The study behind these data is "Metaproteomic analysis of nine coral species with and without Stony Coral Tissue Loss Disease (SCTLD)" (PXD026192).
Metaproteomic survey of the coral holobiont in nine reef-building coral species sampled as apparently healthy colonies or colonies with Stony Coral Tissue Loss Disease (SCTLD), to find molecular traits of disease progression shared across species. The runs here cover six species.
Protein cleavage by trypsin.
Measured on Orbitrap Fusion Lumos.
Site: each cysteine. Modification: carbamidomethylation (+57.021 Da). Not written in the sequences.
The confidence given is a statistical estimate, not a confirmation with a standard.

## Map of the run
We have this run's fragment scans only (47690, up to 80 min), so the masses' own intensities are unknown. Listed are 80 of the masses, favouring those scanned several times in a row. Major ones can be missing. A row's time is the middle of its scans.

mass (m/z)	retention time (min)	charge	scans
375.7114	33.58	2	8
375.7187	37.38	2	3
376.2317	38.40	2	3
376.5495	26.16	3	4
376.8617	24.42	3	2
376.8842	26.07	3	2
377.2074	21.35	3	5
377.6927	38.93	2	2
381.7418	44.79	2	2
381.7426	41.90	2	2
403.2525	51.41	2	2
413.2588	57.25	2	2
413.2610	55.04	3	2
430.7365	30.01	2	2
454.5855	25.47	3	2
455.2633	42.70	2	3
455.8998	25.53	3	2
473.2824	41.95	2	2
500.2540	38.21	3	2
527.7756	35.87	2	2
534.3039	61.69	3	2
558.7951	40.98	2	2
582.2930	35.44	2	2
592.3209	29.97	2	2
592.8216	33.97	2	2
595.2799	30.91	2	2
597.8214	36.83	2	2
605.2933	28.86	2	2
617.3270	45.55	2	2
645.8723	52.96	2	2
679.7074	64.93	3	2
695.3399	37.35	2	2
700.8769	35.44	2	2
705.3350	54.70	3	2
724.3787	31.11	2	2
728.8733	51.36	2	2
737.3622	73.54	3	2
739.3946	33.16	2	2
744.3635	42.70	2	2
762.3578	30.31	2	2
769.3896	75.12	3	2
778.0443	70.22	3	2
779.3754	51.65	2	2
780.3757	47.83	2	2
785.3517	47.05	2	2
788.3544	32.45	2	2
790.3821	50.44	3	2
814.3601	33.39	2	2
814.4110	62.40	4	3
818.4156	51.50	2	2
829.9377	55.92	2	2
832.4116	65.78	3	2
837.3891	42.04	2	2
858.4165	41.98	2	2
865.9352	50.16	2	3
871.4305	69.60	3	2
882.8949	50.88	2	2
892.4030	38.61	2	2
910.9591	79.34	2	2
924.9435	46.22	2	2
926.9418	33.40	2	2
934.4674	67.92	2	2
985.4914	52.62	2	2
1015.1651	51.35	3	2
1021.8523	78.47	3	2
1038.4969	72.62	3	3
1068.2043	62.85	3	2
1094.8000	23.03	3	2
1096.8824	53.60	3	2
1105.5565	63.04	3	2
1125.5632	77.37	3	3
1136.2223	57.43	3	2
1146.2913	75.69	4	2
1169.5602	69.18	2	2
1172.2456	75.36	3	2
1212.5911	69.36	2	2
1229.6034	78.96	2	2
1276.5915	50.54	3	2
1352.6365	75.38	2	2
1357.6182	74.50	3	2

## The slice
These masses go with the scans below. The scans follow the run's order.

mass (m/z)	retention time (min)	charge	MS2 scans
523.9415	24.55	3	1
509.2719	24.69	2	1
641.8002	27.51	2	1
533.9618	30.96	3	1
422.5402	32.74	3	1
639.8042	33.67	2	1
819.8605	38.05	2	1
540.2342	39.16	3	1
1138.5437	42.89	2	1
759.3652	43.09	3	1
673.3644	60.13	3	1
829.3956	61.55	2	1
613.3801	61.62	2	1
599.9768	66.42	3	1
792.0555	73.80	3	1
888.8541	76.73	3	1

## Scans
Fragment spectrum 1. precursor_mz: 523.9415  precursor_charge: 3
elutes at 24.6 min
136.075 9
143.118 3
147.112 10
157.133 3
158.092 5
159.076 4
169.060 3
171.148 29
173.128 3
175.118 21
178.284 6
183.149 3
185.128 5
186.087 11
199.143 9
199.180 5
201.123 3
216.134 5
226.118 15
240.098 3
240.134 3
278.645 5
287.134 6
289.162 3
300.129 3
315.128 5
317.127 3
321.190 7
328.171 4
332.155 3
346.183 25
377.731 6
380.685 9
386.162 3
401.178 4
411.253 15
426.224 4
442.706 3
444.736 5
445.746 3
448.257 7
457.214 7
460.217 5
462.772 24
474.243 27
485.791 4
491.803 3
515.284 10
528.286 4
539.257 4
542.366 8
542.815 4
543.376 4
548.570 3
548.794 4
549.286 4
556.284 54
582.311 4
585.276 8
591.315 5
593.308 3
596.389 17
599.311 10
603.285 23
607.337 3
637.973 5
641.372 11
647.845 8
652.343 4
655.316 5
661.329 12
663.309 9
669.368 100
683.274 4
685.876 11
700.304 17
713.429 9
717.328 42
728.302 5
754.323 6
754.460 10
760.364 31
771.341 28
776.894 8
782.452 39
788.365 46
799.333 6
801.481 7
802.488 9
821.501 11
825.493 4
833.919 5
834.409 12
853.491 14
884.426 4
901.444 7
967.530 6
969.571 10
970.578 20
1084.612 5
Best candidate: NGRVEIIANEQGNR (near certain)
Fragment annotation: 157.133 [int IA-CO]; 158.092 [y1-NH3]; 175.118 [y1]; 185.128 [int IA]; 186.087 [int AN]; 278.645 [b5^2]; 289.162 [y2]; 300.129 [int QGN]; 315.128 [int ANE]; 328.171 [b3]; 346.183 [y3]; 457.214 [y4-NH3]; 474.243 [y4]; 528.286 [a5]; 539.257 [b5-NH3]; 548.794 [b10^2]; 556.284 [b5]; 585.276 [y5-H2O]; 603.285 [y5]; 641.372 [a6]; 652.343 [b6-NH3]; 669.368 [b6]; 700.304 [y6-NH3]; 717.328 [y6]; 754.460 [a7]; 771.341 [y7-NH3]; 782.452 [b7]; 788.365 [y7]; 825.493 [a8]; 853.491 [b8]; 884.426 [y8-NH3]; 901.444 [y8]; 967.530 [b9]

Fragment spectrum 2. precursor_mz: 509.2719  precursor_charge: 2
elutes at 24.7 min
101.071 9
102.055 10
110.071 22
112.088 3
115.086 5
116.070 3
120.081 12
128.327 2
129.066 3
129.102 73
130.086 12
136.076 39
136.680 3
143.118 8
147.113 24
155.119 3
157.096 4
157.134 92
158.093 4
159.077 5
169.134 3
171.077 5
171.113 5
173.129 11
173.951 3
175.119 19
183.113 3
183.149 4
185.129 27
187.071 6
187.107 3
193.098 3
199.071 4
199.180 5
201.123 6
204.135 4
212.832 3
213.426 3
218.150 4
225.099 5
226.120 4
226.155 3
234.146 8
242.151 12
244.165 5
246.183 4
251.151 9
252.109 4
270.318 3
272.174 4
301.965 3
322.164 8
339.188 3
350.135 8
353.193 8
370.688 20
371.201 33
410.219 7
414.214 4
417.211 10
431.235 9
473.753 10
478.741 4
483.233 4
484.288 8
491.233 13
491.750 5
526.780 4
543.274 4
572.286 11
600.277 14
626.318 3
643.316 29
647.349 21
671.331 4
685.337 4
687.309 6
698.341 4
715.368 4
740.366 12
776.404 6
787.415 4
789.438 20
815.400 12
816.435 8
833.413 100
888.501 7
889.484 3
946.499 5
Best candidate: ALADYLHSK (near certain)
Fragment annotation: 110.071 [immonium H]; 129.102 [y1-H2O]; 130.086 [y1-NH3]; 136.076 [immonium Y]; 147.113 [y1]; 157.134 [a2]; 159.077 [int AD-CO]; 185.129 [b2]; 187.071 [int AD]; 225.099 [int HS]; 234.146 [y2]; 251.151 [int LH]; 350.135 [int ADY]; 353.193 [y3-H2O]; 371.201 [y3]; 414.214 [int YLH]; 417.211 [y7^2]; 473.753 [y8^2]; 484.288 [y4]; 815.400 [y7-H2O]; 833.413 [y7]; 946.499 [y8]

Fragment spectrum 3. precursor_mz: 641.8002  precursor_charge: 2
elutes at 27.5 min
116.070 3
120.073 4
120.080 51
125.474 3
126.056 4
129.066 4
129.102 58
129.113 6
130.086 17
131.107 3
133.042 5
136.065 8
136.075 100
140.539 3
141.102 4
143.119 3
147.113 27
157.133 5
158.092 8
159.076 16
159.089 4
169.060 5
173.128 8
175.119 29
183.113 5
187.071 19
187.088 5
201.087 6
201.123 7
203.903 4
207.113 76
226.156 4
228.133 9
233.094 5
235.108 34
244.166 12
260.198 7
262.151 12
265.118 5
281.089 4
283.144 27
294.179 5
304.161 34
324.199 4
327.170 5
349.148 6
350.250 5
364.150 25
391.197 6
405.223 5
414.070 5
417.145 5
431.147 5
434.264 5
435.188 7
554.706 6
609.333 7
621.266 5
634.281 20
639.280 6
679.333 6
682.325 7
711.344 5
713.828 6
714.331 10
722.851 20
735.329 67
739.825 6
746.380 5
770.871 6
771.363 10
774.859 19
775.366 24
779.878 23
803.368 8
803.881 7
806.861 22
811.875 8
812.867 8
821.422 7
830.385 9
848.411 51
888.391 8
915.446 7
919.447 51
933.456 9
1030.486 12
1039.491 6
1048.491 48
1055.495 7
Best candidate: AYEALTNEESR (near certain)
Fragment annotation: 129.113 [immonium R]; 136.075 [immonium Y]; 158.092 [y1-NH3]; 175.119 [y1]; 201.087 [int EA]; 207.113 [a2]; 235.108 [b2]; 262.151 [y2]; 364.150 [b3]; 391.197 [y3]; 435.188 [b4]; 634.281 [y5]; 735.329 [y6]; 848.411 [y7]; 919.447 [y8]; 1030.486 [y9-H2O]; 1048.491 [y9]

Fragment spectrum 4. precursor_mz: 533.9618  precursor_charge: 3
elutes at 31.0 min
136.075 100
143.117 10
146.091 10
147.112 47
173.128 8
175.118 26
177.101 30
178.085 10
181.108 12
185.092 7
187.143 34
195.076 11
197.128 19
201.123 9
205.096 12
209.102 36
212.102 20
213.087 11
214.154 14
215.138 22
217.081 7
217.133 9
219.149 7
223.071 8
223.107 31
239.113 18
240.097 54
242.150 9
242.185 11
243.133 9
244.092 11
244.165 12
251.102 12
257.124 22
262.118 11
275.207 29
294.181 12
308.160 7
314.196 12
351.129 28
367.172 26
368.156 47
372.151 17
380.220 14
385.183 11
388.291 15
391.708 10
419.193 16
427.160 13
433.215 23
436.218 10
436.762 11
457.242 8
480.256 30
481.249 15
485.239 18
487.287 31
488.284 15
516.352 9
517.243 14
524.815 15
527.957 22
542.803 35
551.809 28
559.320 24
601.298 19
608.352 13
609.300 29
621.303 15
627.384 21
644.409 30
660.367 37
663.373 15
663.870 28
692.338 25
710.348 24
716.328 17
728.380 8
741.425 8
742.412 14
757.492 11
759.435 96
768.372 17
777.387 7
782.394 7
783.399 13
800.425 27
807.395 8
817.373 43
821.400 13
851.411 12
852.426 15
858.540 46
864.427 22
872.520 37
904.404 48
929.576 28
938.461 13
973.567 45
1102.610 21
Best candidate: QQQIETLDQQLKK (near certain)
Fragment annotation: 147.112 [y1]; 187.143 [int TL-CO]; 197.128 [int TL-H2O]; 214.154 [int QI-CO]; 215.138 [int TL]; 239.113 [b2-H2O]; 240.097 [b2-NH3]; 242.150 [int QI]; 242.185 [int LK]; 243.133 [int IE]; 244.092 [int DQ]; 257.124 [b2]; 275.207 [y2]; 314.196 [y5-NH3^2]; 367.172 [b3-H2O]; 368.156 [b3-NH3]; 372.151 [int DQQ]; 380.220 [y6^2]; 385.183 [b3]; 388.291 [y3]; 436.762 [y7^2]; 480.256 [b4-H2O]; 485.239 [int LDQQ]; 487.287 [y8^2]; 516.352 [y4]; 527.957 [precursor-H2O^3]; 542.803 [y9-H2O^2]; 551.809 [y9^2]; 608.352 [y10^2]; 609.300 [b5-H2O]; 627.384 [y5-NH3]; 644.409 [y5]; 663.373 [y11-H2O^2]; 663.870 [y11-NH3^2]; 710.348 [b6-H2O]; 741.425 [y6-H2O]; 742.412 [y6-NH3]; 759.435 [y6]; 872.520 [y7]; 938.461 [b8-H2O]; 973.567 [y8]; 1102.610 [y9]

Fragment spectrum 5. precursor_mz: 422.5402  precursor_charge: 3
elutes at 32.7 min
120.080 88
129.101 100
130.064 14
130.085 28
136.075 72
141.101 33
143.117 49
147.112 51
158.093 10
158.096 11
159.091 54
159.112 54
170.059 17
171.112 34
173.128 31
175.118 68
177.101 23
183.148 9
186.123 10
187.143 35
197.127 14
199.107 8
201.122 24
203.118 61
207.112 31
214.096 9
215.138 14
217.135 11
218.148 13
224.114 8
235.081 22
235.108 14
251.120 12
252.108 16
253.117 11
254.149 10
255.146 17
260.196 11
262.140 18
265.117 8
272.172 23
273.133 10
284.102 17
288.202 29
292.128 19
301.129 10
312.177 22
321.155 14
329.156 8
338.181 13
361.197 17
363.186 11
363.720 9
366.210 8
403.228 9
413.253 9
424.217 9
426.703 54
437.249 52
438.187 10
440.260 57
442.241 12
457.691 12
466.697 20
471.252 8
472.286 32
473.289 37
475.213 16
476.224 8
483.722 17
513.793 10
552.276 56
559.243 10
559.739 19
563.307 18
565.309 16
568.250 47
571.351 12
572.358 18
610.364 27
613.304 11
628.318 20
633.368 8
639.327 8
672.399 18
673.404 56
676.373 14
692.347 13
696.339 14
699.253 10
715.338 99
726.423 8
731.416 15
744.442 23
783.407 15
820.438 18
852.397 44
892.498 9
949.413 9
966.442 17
Best candidate: IWNHYDVYR (near certain)
Fragment annotation: 136.075 [immonium Y]; 158.093 [y1-NH3]; 159.091 [immonium W]; 175.118 [y1]; 272.172 [a2]; 321.155 [y2-NH3]; 338.181 [y2]; 426.703 [y6^2]; 437.249 [y3]; 438.187 [int WNH]; 475.213 [y7-NH3^2]; 483.722 [y7^2]; 552.276 [y4]; 568.250 [y8-NH3^2]; 715.338 [y5]; 852.397 [y6]; 949.413 [y7-NH3]; 966.442 [y7]

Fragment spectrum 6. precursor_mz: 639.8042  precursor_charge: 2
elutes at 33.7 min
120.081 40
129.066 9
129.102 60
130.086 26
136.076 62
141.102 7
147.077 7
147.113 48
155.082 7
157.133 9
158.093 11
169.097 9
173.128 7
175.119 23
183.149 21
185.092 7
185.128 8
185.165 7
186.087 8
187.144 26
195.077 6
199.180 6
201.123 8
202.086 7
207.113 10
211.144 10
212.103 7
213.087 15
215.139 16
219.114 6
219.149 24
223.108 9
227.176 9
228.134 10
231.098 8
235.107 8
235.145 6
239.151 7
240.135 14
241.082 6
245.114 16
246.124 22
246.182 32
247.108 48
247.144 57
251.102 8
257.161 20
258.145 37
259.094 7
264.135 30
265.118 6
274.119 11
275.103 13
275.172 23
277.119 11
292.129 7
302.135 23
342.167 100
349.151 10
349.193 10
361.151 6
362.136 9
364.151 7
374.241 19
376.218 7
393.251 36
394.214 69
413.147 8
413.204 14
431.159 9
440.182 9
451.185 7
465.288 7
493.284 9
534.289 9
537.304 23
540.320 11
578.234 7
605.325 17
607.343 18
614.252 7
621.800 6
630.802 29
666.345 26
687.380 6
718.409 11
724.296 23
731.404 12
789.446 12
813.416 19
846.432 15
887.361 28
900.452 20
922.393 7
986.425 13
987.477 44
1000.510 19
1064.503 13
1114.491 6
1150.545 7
Best candidate: QYSSFEYVQK (near certain)
Fragment annotation: 120.081 [immonium F]; 129.102 [y1-H2O]; 130.086 [y1-NH3]; 136.076 [immonium Y]; 147.113 [y1]; 257.161 [y2-H2O]; 258.145 [y2-NH3]; 264.135 [a2]; 274.119 [b2-H2O]; 275.103 [b2-NH3]; 275.172 [y2]; 292.129 [b2]; 361.151 [b3-H2O]; 362.136 [b3-NH3]; 364.151 [int SFE]; 374.241 [y3]; 440.182 [int FEY]; 451.185 [int SSFE]; 537.304 [y4]; 630.802 [precursor-H2O^2]; 666.345 [y5]; 724.296 [b6-H2O]; 813.416 [y6]; 887.361 [b7-H2O]; 900.452 [y7]; 986.425 [b8-H2O]; 987.477 [y8]; 1114.491 [b9-H2O]; 1150.545 [y9]

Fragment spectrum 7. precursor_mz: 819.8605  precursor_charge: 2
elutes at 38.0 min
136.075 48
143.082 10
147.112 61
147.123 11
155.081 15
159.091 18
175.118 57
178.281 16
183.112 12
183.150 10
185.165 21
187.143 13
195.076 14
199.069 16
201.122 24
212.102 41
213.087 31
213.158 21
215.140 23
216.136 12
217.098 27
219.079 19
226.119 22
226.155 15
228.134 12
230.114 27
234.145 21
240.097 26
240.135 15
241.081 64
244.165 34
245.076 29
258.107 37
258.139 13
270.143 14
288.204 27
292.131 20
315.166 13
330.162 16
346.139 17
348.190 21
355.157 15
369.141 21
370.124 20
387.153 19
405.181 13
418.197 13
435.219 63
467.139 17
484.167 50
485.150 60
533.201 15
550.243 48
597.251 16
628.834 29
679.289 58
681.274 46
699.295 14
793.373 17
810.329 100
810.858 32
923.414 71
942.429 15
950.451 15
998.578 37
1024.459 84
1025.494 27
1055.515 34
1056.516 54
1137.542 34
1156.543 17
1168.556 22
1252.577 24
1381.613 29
Best candidate: QEEDLTLMEDSNSK (near certain)
Fragment annotation: 147.112 [y1]; 187.143 [int LT-CO]; 215.140 [int LT]; 216.136 [y2-H2O]; 230.114 [a2]; 234.145 [y2]; 240.097 [b2-H2O]; 241.081 [b2-NH3]; 245.076 [int ED]; 258.107 [b2]; 348.190 [y3]; 369.141 [b3-H2O]; 370.124 [b3-NH3]; 387.153 [b3]; 418.197 [y4-NH3]; 435.219 [y4]; 484.167 [b4-H2O]; 485.150 [b4-NH3]; 550.243 [y5]; 597.251 [b5-H2O]; 679.289 [y6]; 810.329 [y7]; 810.858 [precursor-H2O^2]; 923.414 [y8]; 942.429 [b8-H2O]; 1024.459 [y9]; 1137.542 [y10]; 1252.577 [y11]; 1381.613 [y12]

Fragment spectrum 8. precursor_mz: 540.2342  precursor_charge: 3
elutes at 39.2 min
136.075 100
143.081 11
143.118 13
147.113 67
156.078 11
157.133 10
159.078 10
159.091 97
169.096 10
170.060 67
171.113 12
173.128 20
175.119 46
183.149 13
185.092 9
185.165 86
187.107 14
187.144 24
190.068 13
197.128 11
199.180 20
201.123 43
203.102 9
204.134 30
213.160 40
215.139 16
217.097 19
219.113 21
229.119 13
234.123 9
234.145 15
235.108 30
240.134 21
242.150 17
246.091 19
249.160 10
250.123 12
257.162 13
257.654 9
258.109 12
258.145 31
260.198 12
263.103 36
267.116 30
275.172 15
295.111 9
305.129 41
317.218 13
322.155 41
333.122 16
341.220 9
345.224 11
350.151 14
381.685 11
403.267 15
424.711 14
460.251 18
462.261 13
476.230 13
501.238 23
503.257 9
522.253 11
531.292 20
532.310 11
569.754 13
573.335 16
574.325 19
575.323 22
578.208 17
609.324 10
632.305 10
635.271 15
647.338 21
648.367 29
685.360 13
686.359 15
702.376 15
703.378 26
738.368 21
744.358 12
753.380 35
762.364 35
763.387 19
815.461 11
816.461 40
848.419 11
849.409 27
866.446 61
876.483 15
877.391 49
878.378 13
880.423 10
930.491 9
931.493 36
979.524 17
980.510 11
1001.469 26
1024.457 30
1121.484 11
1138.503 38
Best candidate: WYMNFDDDEKQK (near certain)
Fragment annotation: 136.075 [immonium Y]; 147.113 [y1]; 159.091 [immonium W]; 257.162 [y2-H2O]; 257.654 [y4-H2O^2]; 258.145 [y2-NH3]; 275.172 [y2]; 322.155 [a2]; 350.151 [b2]; 381.685 [y6^2]; 403.267 [y3]; 532.310 [y4]; 569.754 [y9^2]; 578.208 [b4-NH3]; 635.271 [y10^2]; 647.338 [y5]; 744.358 [y6-H2O]; 762.364 [y6]; 877.391 [y7]; 1024.457 [y8]; 1121.484 [y9-NH3]; 1138.503 [y9]

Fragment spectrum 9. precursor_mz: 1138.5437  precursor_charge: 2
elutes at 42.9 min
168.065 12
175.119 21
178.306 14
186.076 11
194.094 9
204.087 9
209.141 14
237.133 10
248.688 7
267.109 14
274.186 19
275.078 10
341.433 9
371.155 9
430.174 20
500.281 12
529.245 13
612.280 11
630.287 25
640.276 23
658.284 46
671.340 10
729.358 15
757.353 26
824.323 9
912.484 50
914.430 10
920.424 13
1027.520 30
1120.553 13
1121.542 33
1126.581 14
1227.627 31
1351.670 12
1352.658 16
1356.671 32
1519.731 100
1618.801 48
Best candidate: EVYEHVYETVDIQGNPEVR (near certain)
Fragment annotation: 175.119 [y1]; 237.133 [int HV]; 267.109 [int EH]; 274.186 [y2]; 500.281 [y4]; 630.287 [a5]; 640.276 [b5-H2O]; 658.284 [b5]; 671.340 [y6]; 729.358 [a6]; 757.353 [b6]; 912.484 [y8]; 1027.520 [y9]; 1126.581 [y10]; 1227.627 [y11]; 1356.671 [y12]; 1519.731 [y13]; 1618.801 [y14]

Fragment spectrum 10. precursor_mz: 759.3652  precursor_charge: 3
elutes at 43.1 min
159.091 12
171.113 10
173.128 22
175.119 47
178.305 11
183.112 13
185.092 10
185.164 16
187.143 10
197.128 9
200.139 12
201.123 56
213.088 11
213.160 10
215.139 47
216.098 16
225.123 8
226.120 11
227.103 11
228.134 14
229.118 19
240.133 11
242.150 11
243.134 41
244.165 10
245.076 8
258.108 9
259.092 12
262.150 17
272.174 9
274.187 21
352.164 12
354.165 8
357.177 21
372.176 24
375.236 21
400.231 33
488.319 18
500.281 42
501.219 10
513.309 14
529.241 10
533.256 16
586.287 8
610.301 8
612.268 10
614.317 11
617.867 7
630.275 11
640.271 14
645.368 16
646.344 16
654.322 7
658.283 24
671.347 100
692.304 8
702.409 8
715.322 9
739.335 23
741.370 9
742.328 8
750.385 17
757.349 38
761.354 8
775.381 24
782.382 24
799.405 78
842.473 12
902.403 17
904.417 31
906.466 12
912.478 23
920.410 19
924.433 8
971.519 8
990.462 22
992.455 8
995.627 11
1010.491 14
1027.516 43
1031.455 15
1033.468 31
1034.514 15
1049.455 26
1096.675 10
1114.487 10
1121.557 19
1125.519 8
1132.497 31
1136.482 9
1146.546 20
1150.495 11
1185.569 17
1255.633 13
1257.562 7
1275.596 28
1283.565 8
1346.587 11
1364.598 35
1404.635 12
The same neutral mass as scan 9, at another charge and at about the same time. The peaks in common include that scan's b5, b6, y1, y2, y4, y6 and y9.
Best candidate: EVYEHVYETVDIQGNPEVR (near certain)
Fragment annotation: 175.119 [y1]; 201.123 [a2]; 227.103 [int PE]; 229.118 [b2]; 242.150 [int IQ]; 274.187 [y2]; 357.177 [int DIQ]; 500.281 [y4]; 529.241 [int VYEH]; 640.271 [b5-H2O]; 654.322 [y6-NH3]; 658.283 [b5]; 671.347 [y6]; 757.349 [b6]; 782.382 [y7-NH3]; 799.405 [y7]; 902.403 [b7-H2O]; 920.410 [b7]; 1010.491 [y9-NH3]; 1027.516 [y9]; 1049.455 [b8]; 1132.497 [b9-H2O]; 1150.495 [b9]; 1346.587 [b11-H2O]; 1364.598 [b11]

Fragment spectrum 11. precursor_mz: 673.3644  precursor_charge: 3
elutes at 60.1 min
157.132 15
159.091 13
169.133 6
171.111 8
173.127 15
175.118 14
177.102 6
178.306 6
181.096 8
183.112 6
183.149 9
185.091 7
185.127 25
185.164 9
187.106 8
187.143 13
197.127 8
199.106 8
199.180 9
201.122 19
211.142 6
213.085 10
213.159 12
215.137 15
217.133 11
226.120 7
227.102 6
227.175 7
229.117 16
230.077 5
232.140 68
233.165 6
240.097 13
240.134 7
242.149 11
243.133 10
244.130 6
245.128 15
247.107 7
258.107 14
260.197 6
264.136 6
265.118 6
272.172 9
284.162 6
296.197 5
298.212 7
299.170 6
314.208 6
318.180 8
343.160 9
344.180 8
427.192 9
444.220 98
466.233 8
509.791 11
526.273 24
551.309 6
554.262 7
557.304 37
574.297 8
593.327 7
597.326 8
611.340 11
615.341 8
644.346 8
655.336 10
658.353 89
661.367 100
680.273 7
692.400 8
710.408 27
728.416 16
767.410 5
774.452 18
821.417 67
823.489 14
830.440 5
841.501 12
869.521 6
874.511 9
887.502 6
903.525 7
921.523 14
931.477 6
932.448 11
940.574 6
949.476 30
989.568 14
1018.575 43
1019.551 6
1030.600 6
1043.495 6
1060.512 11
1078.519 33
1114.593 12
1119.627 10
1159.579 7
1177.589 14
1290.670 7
Best candidate: LALETTVLVEQYTLPDGR (near certain)
Fragment annotation: 157.132 [a2]; 173.127 [int TV-CO]; 175.118 [y1]; 183.112 [int TV-H2O]; 183.149 [int LP-CO]; 185.091 [int PD-CO]; 185.127 [b2]; 185.164 [int VL-CO]; 187.143 [int TL-CO]; 197.127 [int TL-H2O]; 201.122 [int TV]; 211.142 [int LP]; 213.085 [int PD]; 213.159 [int VL]; 215.137 [int TL]; 229.117 [int VE]; 232.140 [y2]; 240.097 [int EQ-H2O]; 243.133 [int LE]; 247.107 [int YT-H2O]; 258.107 [int EQ]; 265.118 [int YT]; 296.197 [int TVL-H2O]; 298.212 [b3]; 314.208 [int TVL]; 344.180 [int LET]; 427.192 [y4-NH3]; 444.220 [y4]; 466.233 [y8-H2O^2]; 557.304 [y5]; 574.297 [y15^3]; 611.340 [b6-H2O]; 658.353 [y6]; 710.408 [b7-H2O]; 728.416 [b7]; 821.417 [y7]; 823.489 [b8-H2O]; 841.501 [b8]; 931.477 [y8-H2O]; 932.448 [y8-NH3]; 940.574 [b9]; 949.476 [y8]; 1060.512 [y9-H2O]; 1078.519 [y9]; 1159.579 [y10-H2O]; 1177.589 [y10]; 1290.670 [y11]

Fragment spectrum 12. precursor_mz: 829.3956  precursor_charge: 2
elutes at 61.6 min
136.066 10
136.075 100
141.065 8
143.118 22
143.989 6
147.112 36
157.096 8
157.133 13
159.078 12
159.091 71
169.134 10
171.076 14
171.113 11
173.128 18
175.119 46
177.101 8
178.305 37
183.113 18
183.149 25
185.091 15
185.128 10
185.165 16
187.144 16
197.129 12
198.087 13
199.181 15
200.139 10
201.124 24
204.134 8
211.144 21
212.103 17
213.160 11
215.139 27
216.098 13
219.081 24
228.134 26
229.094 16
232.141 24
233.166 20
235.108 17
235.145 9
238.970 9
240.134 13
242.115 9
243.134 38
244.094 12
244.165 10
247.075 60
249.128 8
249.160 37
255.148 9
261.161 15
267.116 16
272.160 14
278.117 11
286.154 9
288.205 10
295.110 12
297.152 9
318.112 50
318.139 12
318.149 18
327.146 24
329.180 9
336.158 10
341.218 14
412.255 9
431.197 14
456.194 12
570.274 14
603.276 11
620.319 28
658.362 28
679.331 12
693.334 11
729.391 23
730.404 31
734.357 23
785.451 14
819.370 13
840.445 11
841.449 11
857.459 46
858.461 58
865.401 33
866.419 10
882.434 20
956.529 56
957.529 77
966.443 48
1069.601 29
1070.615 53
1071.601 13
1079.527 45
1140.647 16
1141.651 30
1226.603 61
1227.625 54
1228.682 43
Best candidate: DMAIFITMNPGYAGR with an M+1 precursor (near certain)
Fragment annotation: 136.075 [immonium Y]; 175.119 [y1]; 219.081 [a2]; 232.141 [y2]; 247.075 [b2]; 286.154 [y3-NH3]; 318.112 [b3]; 431.197 [b4]; 620.319 [y6]; 734.357 [y7]; 865.401 [y8]; 966.443 [y9]; 1079.527 [y10]; 1226.603 [y11]

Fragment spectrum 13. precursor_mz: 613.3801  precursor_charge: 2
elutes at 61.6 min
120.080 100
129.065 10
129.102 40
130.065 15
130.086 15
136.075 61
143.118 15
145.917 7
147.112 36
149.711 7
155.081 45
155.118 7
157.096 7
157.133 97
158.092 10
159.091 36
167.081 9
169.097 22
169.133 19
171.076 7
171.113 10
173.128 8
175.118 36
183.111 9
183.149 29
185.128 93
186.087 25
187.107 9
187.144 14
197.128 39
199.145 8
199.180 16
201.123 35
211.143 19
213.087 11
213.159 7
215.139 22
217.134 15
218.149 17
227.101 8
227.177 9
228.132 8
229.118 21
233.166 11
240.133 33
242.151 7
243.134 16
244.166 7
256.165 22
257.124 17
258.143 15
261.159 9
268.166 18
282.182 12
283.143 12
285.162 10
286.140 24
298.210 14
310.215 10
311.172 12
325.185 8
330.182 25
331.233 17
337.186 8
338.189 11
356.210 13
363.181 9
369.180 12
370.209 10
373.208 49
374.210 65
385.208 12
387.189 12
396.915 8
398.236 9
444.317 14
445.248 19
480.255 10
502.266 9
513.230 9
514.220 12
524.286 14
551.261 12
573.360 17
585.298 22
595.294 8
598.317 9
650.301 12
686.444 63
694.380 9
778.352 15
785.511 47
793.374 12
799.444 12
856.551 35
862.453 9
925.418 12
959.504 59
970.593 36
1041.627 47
Best candidate: ALANAVIELLAK (near certain)
Fragment annotation: 129.102 [y1-H2O]; 130.086 [y1-NH3]; 147.112 [y1]; 157.133 [a2]; 185.128 [b2]; 201.123 [y2-NH3]; 218.149 [y2]; 256.165 [b3]; 257.124 [int ANA]; 298.210 [int LLA]; 331.233 [y3]; 370.209 [b4]; 398.236 [int NAVI]; 444.317 [y4]; 573.360 [y5]; 686.444 [y6]; 785.511 [y7]; 856.551 [y8]; 970.593 [y9]; 1041.627 [y10]

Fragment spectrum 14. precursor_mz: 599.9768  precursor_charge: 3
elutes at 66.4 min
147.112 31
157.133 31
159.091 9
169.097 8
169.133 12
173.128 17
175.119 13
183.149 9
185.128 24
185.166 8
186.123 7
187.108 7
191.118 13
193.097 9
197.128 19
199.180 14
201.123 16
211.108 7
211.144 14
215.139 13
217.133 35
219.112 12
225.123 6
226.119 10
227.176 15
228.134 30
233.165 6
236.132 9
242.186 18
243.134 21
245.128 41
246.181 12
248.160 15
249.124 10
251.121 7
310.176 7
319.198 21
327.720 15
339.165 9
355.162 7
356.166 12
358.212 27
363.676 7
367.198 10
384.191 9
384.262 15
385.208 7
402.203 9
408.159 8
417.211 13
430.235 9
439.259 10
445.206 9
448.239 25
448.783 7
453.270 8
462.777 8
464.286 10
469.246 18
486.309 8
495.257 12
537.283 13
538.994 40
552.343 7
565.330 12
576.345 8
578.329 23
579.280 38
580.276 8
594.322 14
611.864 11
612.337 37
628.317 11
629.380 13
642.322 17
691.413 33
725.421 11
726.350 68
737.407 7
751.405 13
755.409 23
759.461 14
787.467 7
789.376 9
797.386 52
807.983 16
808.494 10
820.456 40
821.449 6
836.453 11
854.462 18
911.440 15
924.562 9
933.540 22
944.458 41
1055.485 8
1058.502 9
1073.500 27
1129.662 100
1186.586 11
Best candidate: VQSSPLLEFAFMEATK (near certain)
Fragment annotation: 147.112 [y1]; 211.108 [b2-NH3]; 228.134 [b2]; 248.160 [y2]; 319.198 [y3]; 355.162 [y6-NH3^2]; 363.676 [y6^2]; 384.191 [b4-H2O]; 385.208 [int SSPL]; 402.203 [b4]; 408.159 [int FME]; 430.235 [y4-H2O]; 448.239 [y4]; 453.270 [int PLLE]; 495.257 [y13^3]; 579.280 [y5]; 594.322 [b6-H2O]; 612.337 [b6]; 725.421 [b7]; 726.350 [y6]; 797.386 [y7]; 836.453 [b8-H2O]; 854.462 [b8]; 944.458 [y8]; 1055.485 [y9-H2O]; 1073.500 [y9]; 1186.586 [y10]

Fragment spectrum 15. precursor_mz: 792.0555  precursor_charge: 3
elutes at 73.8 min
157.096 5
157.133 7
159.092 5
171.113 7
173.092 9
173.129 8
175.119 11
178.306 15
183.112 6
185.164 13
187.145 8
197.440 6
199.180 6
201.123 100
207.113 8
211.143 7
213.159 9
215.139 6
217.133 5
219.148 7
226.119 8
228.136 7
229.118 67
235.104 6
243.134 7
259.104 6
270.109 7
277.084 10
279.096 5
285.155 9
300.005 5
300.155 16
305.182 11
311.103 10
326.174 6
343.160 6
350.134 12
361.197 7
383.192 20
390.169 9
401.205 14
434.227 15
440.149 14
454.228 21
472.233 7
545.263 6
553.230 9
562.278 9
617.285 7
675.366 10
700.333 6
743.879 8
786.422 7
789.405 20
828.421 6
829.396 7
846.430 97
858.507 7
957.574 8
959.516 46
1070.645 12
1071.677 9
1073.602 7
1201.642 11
Best candidate: DLATAYDIYM[+15.9949]ELIGNLQEGTK (near certain)
Fragment annotation: 171.113 [int IG]; 173.092 [int AT]; 201.123 [a2]; 215.139 [int EL-CO]; 228.136 [int NL]; 229.118 [b2]; 243.134 [int EL]; 277.084 [int M[+15.9949]E]; 279.096 [int YD]; 285.155 [int IGN]; 300.155 [b3]; 305.182 [y3]; 311.103 [int YM[+15.9949]]; 350.134 [int AYD]; 383.192 [b4-H2O]; 390.169 [int M[+15.9949]EL]; 401.205 [b4]; 434.227 [y4]; 440.149 [int YM[+15.9949]E]; 454.228 [b5-H2O]; 553.230 [int IYM[+15.9949]E]; 562.278 [y5]; 617.285 [b6-H2O]; 675.366 [y6]; 789.405 [y7]; 828.421 [y8-H2O]; 829.396 [y8-NH3]; 846.430 [y8]; 959.516 [y9]; 1201.642 [y11]

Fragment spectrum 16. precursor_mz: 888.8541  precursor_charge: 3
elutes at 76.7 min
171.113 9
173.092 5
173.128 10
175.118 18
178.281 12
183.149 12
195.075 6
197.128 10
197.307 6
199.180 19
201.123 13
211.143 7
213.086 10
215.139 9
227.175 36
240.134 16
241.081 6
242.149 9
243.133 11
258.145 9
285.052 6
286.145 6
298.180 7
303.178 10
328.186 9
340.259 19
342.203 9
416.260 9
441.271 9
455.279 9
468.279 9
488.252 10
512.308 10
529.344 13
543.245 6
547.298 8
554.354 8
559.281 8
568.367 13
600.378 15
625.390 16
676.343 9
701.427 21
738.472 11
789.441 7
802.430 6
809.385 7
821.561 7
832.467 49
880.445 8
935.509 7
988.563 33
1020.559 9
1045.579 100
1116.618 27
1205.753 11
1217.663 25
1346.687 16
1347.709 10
Best candidate: LLLLDVAPLSLGIETAGGVMTALIQR (near certain)
Fragment annotation: 171.113 [int VA]; 173.092 [int TA]; 173.128 [int LS-CO]; 175.118 [y1]; 183.149 [int PL-CO]; 199.180 [a2]; 201.123 [int LS]; 211.143 [int PL]; 215.139 [int IE-CO]; 227.175 [b2]; 240.134 [int SLG-H2O]; 242.149 [int IQ]; 243.133 [int IE]; 258.145 [int SLG]; 303.178 [y2]; 328.186 [int LDV]; 340.259 [b3]; 342.203 [int LLD]; 416.260 [y3]; 441.271 [int LLDV]; 468.279 [int PLSLG]; 529.344 [y4]; 568.367 [b5]; 600.378 [y5]; 701.427 [y6]; 738.472 [b7]; 832.467 [y7]; 988.563 [y9]; 1045.579 [y10]; 1116.618 [y11]; 1205.753 [b12]; 1217.663 [y12]

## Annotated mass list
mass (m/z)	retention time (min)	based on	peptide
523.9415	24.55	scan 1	NGRVEIIANEQGNR
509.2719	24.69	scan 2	ALADYLHSK
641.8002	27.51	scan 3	AYEALTNEESR
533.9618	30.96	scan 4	QQQIETLDQQLKK
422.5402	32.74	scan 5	IWNHYDVYR
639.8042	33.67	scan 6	QYSSFEYVQK
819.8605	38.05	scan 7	QEEDLTLMEDSNSK
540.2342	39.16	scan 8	WYMNFDDDEKQK
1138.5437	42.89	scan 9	EVYEHVYETVDIQGNPEVR
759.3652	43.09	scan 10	EVYEHVYETVDIQGNPEVR
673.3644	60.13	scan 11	LALETTVLVEQYTLPDGR
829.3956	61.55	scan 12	DMAIFITMNPGYAGR with an M+1 precursor
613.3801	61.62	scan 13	ALANAVIELLAK
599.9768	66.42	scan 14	VQSSPLLEFAFMEATK
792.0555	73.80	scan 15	DLATAYDIYM[+15.9949]ELIGNLQEGTK
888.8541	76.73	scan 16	LLLLDVAPLSLGIETAGGVMTALIQR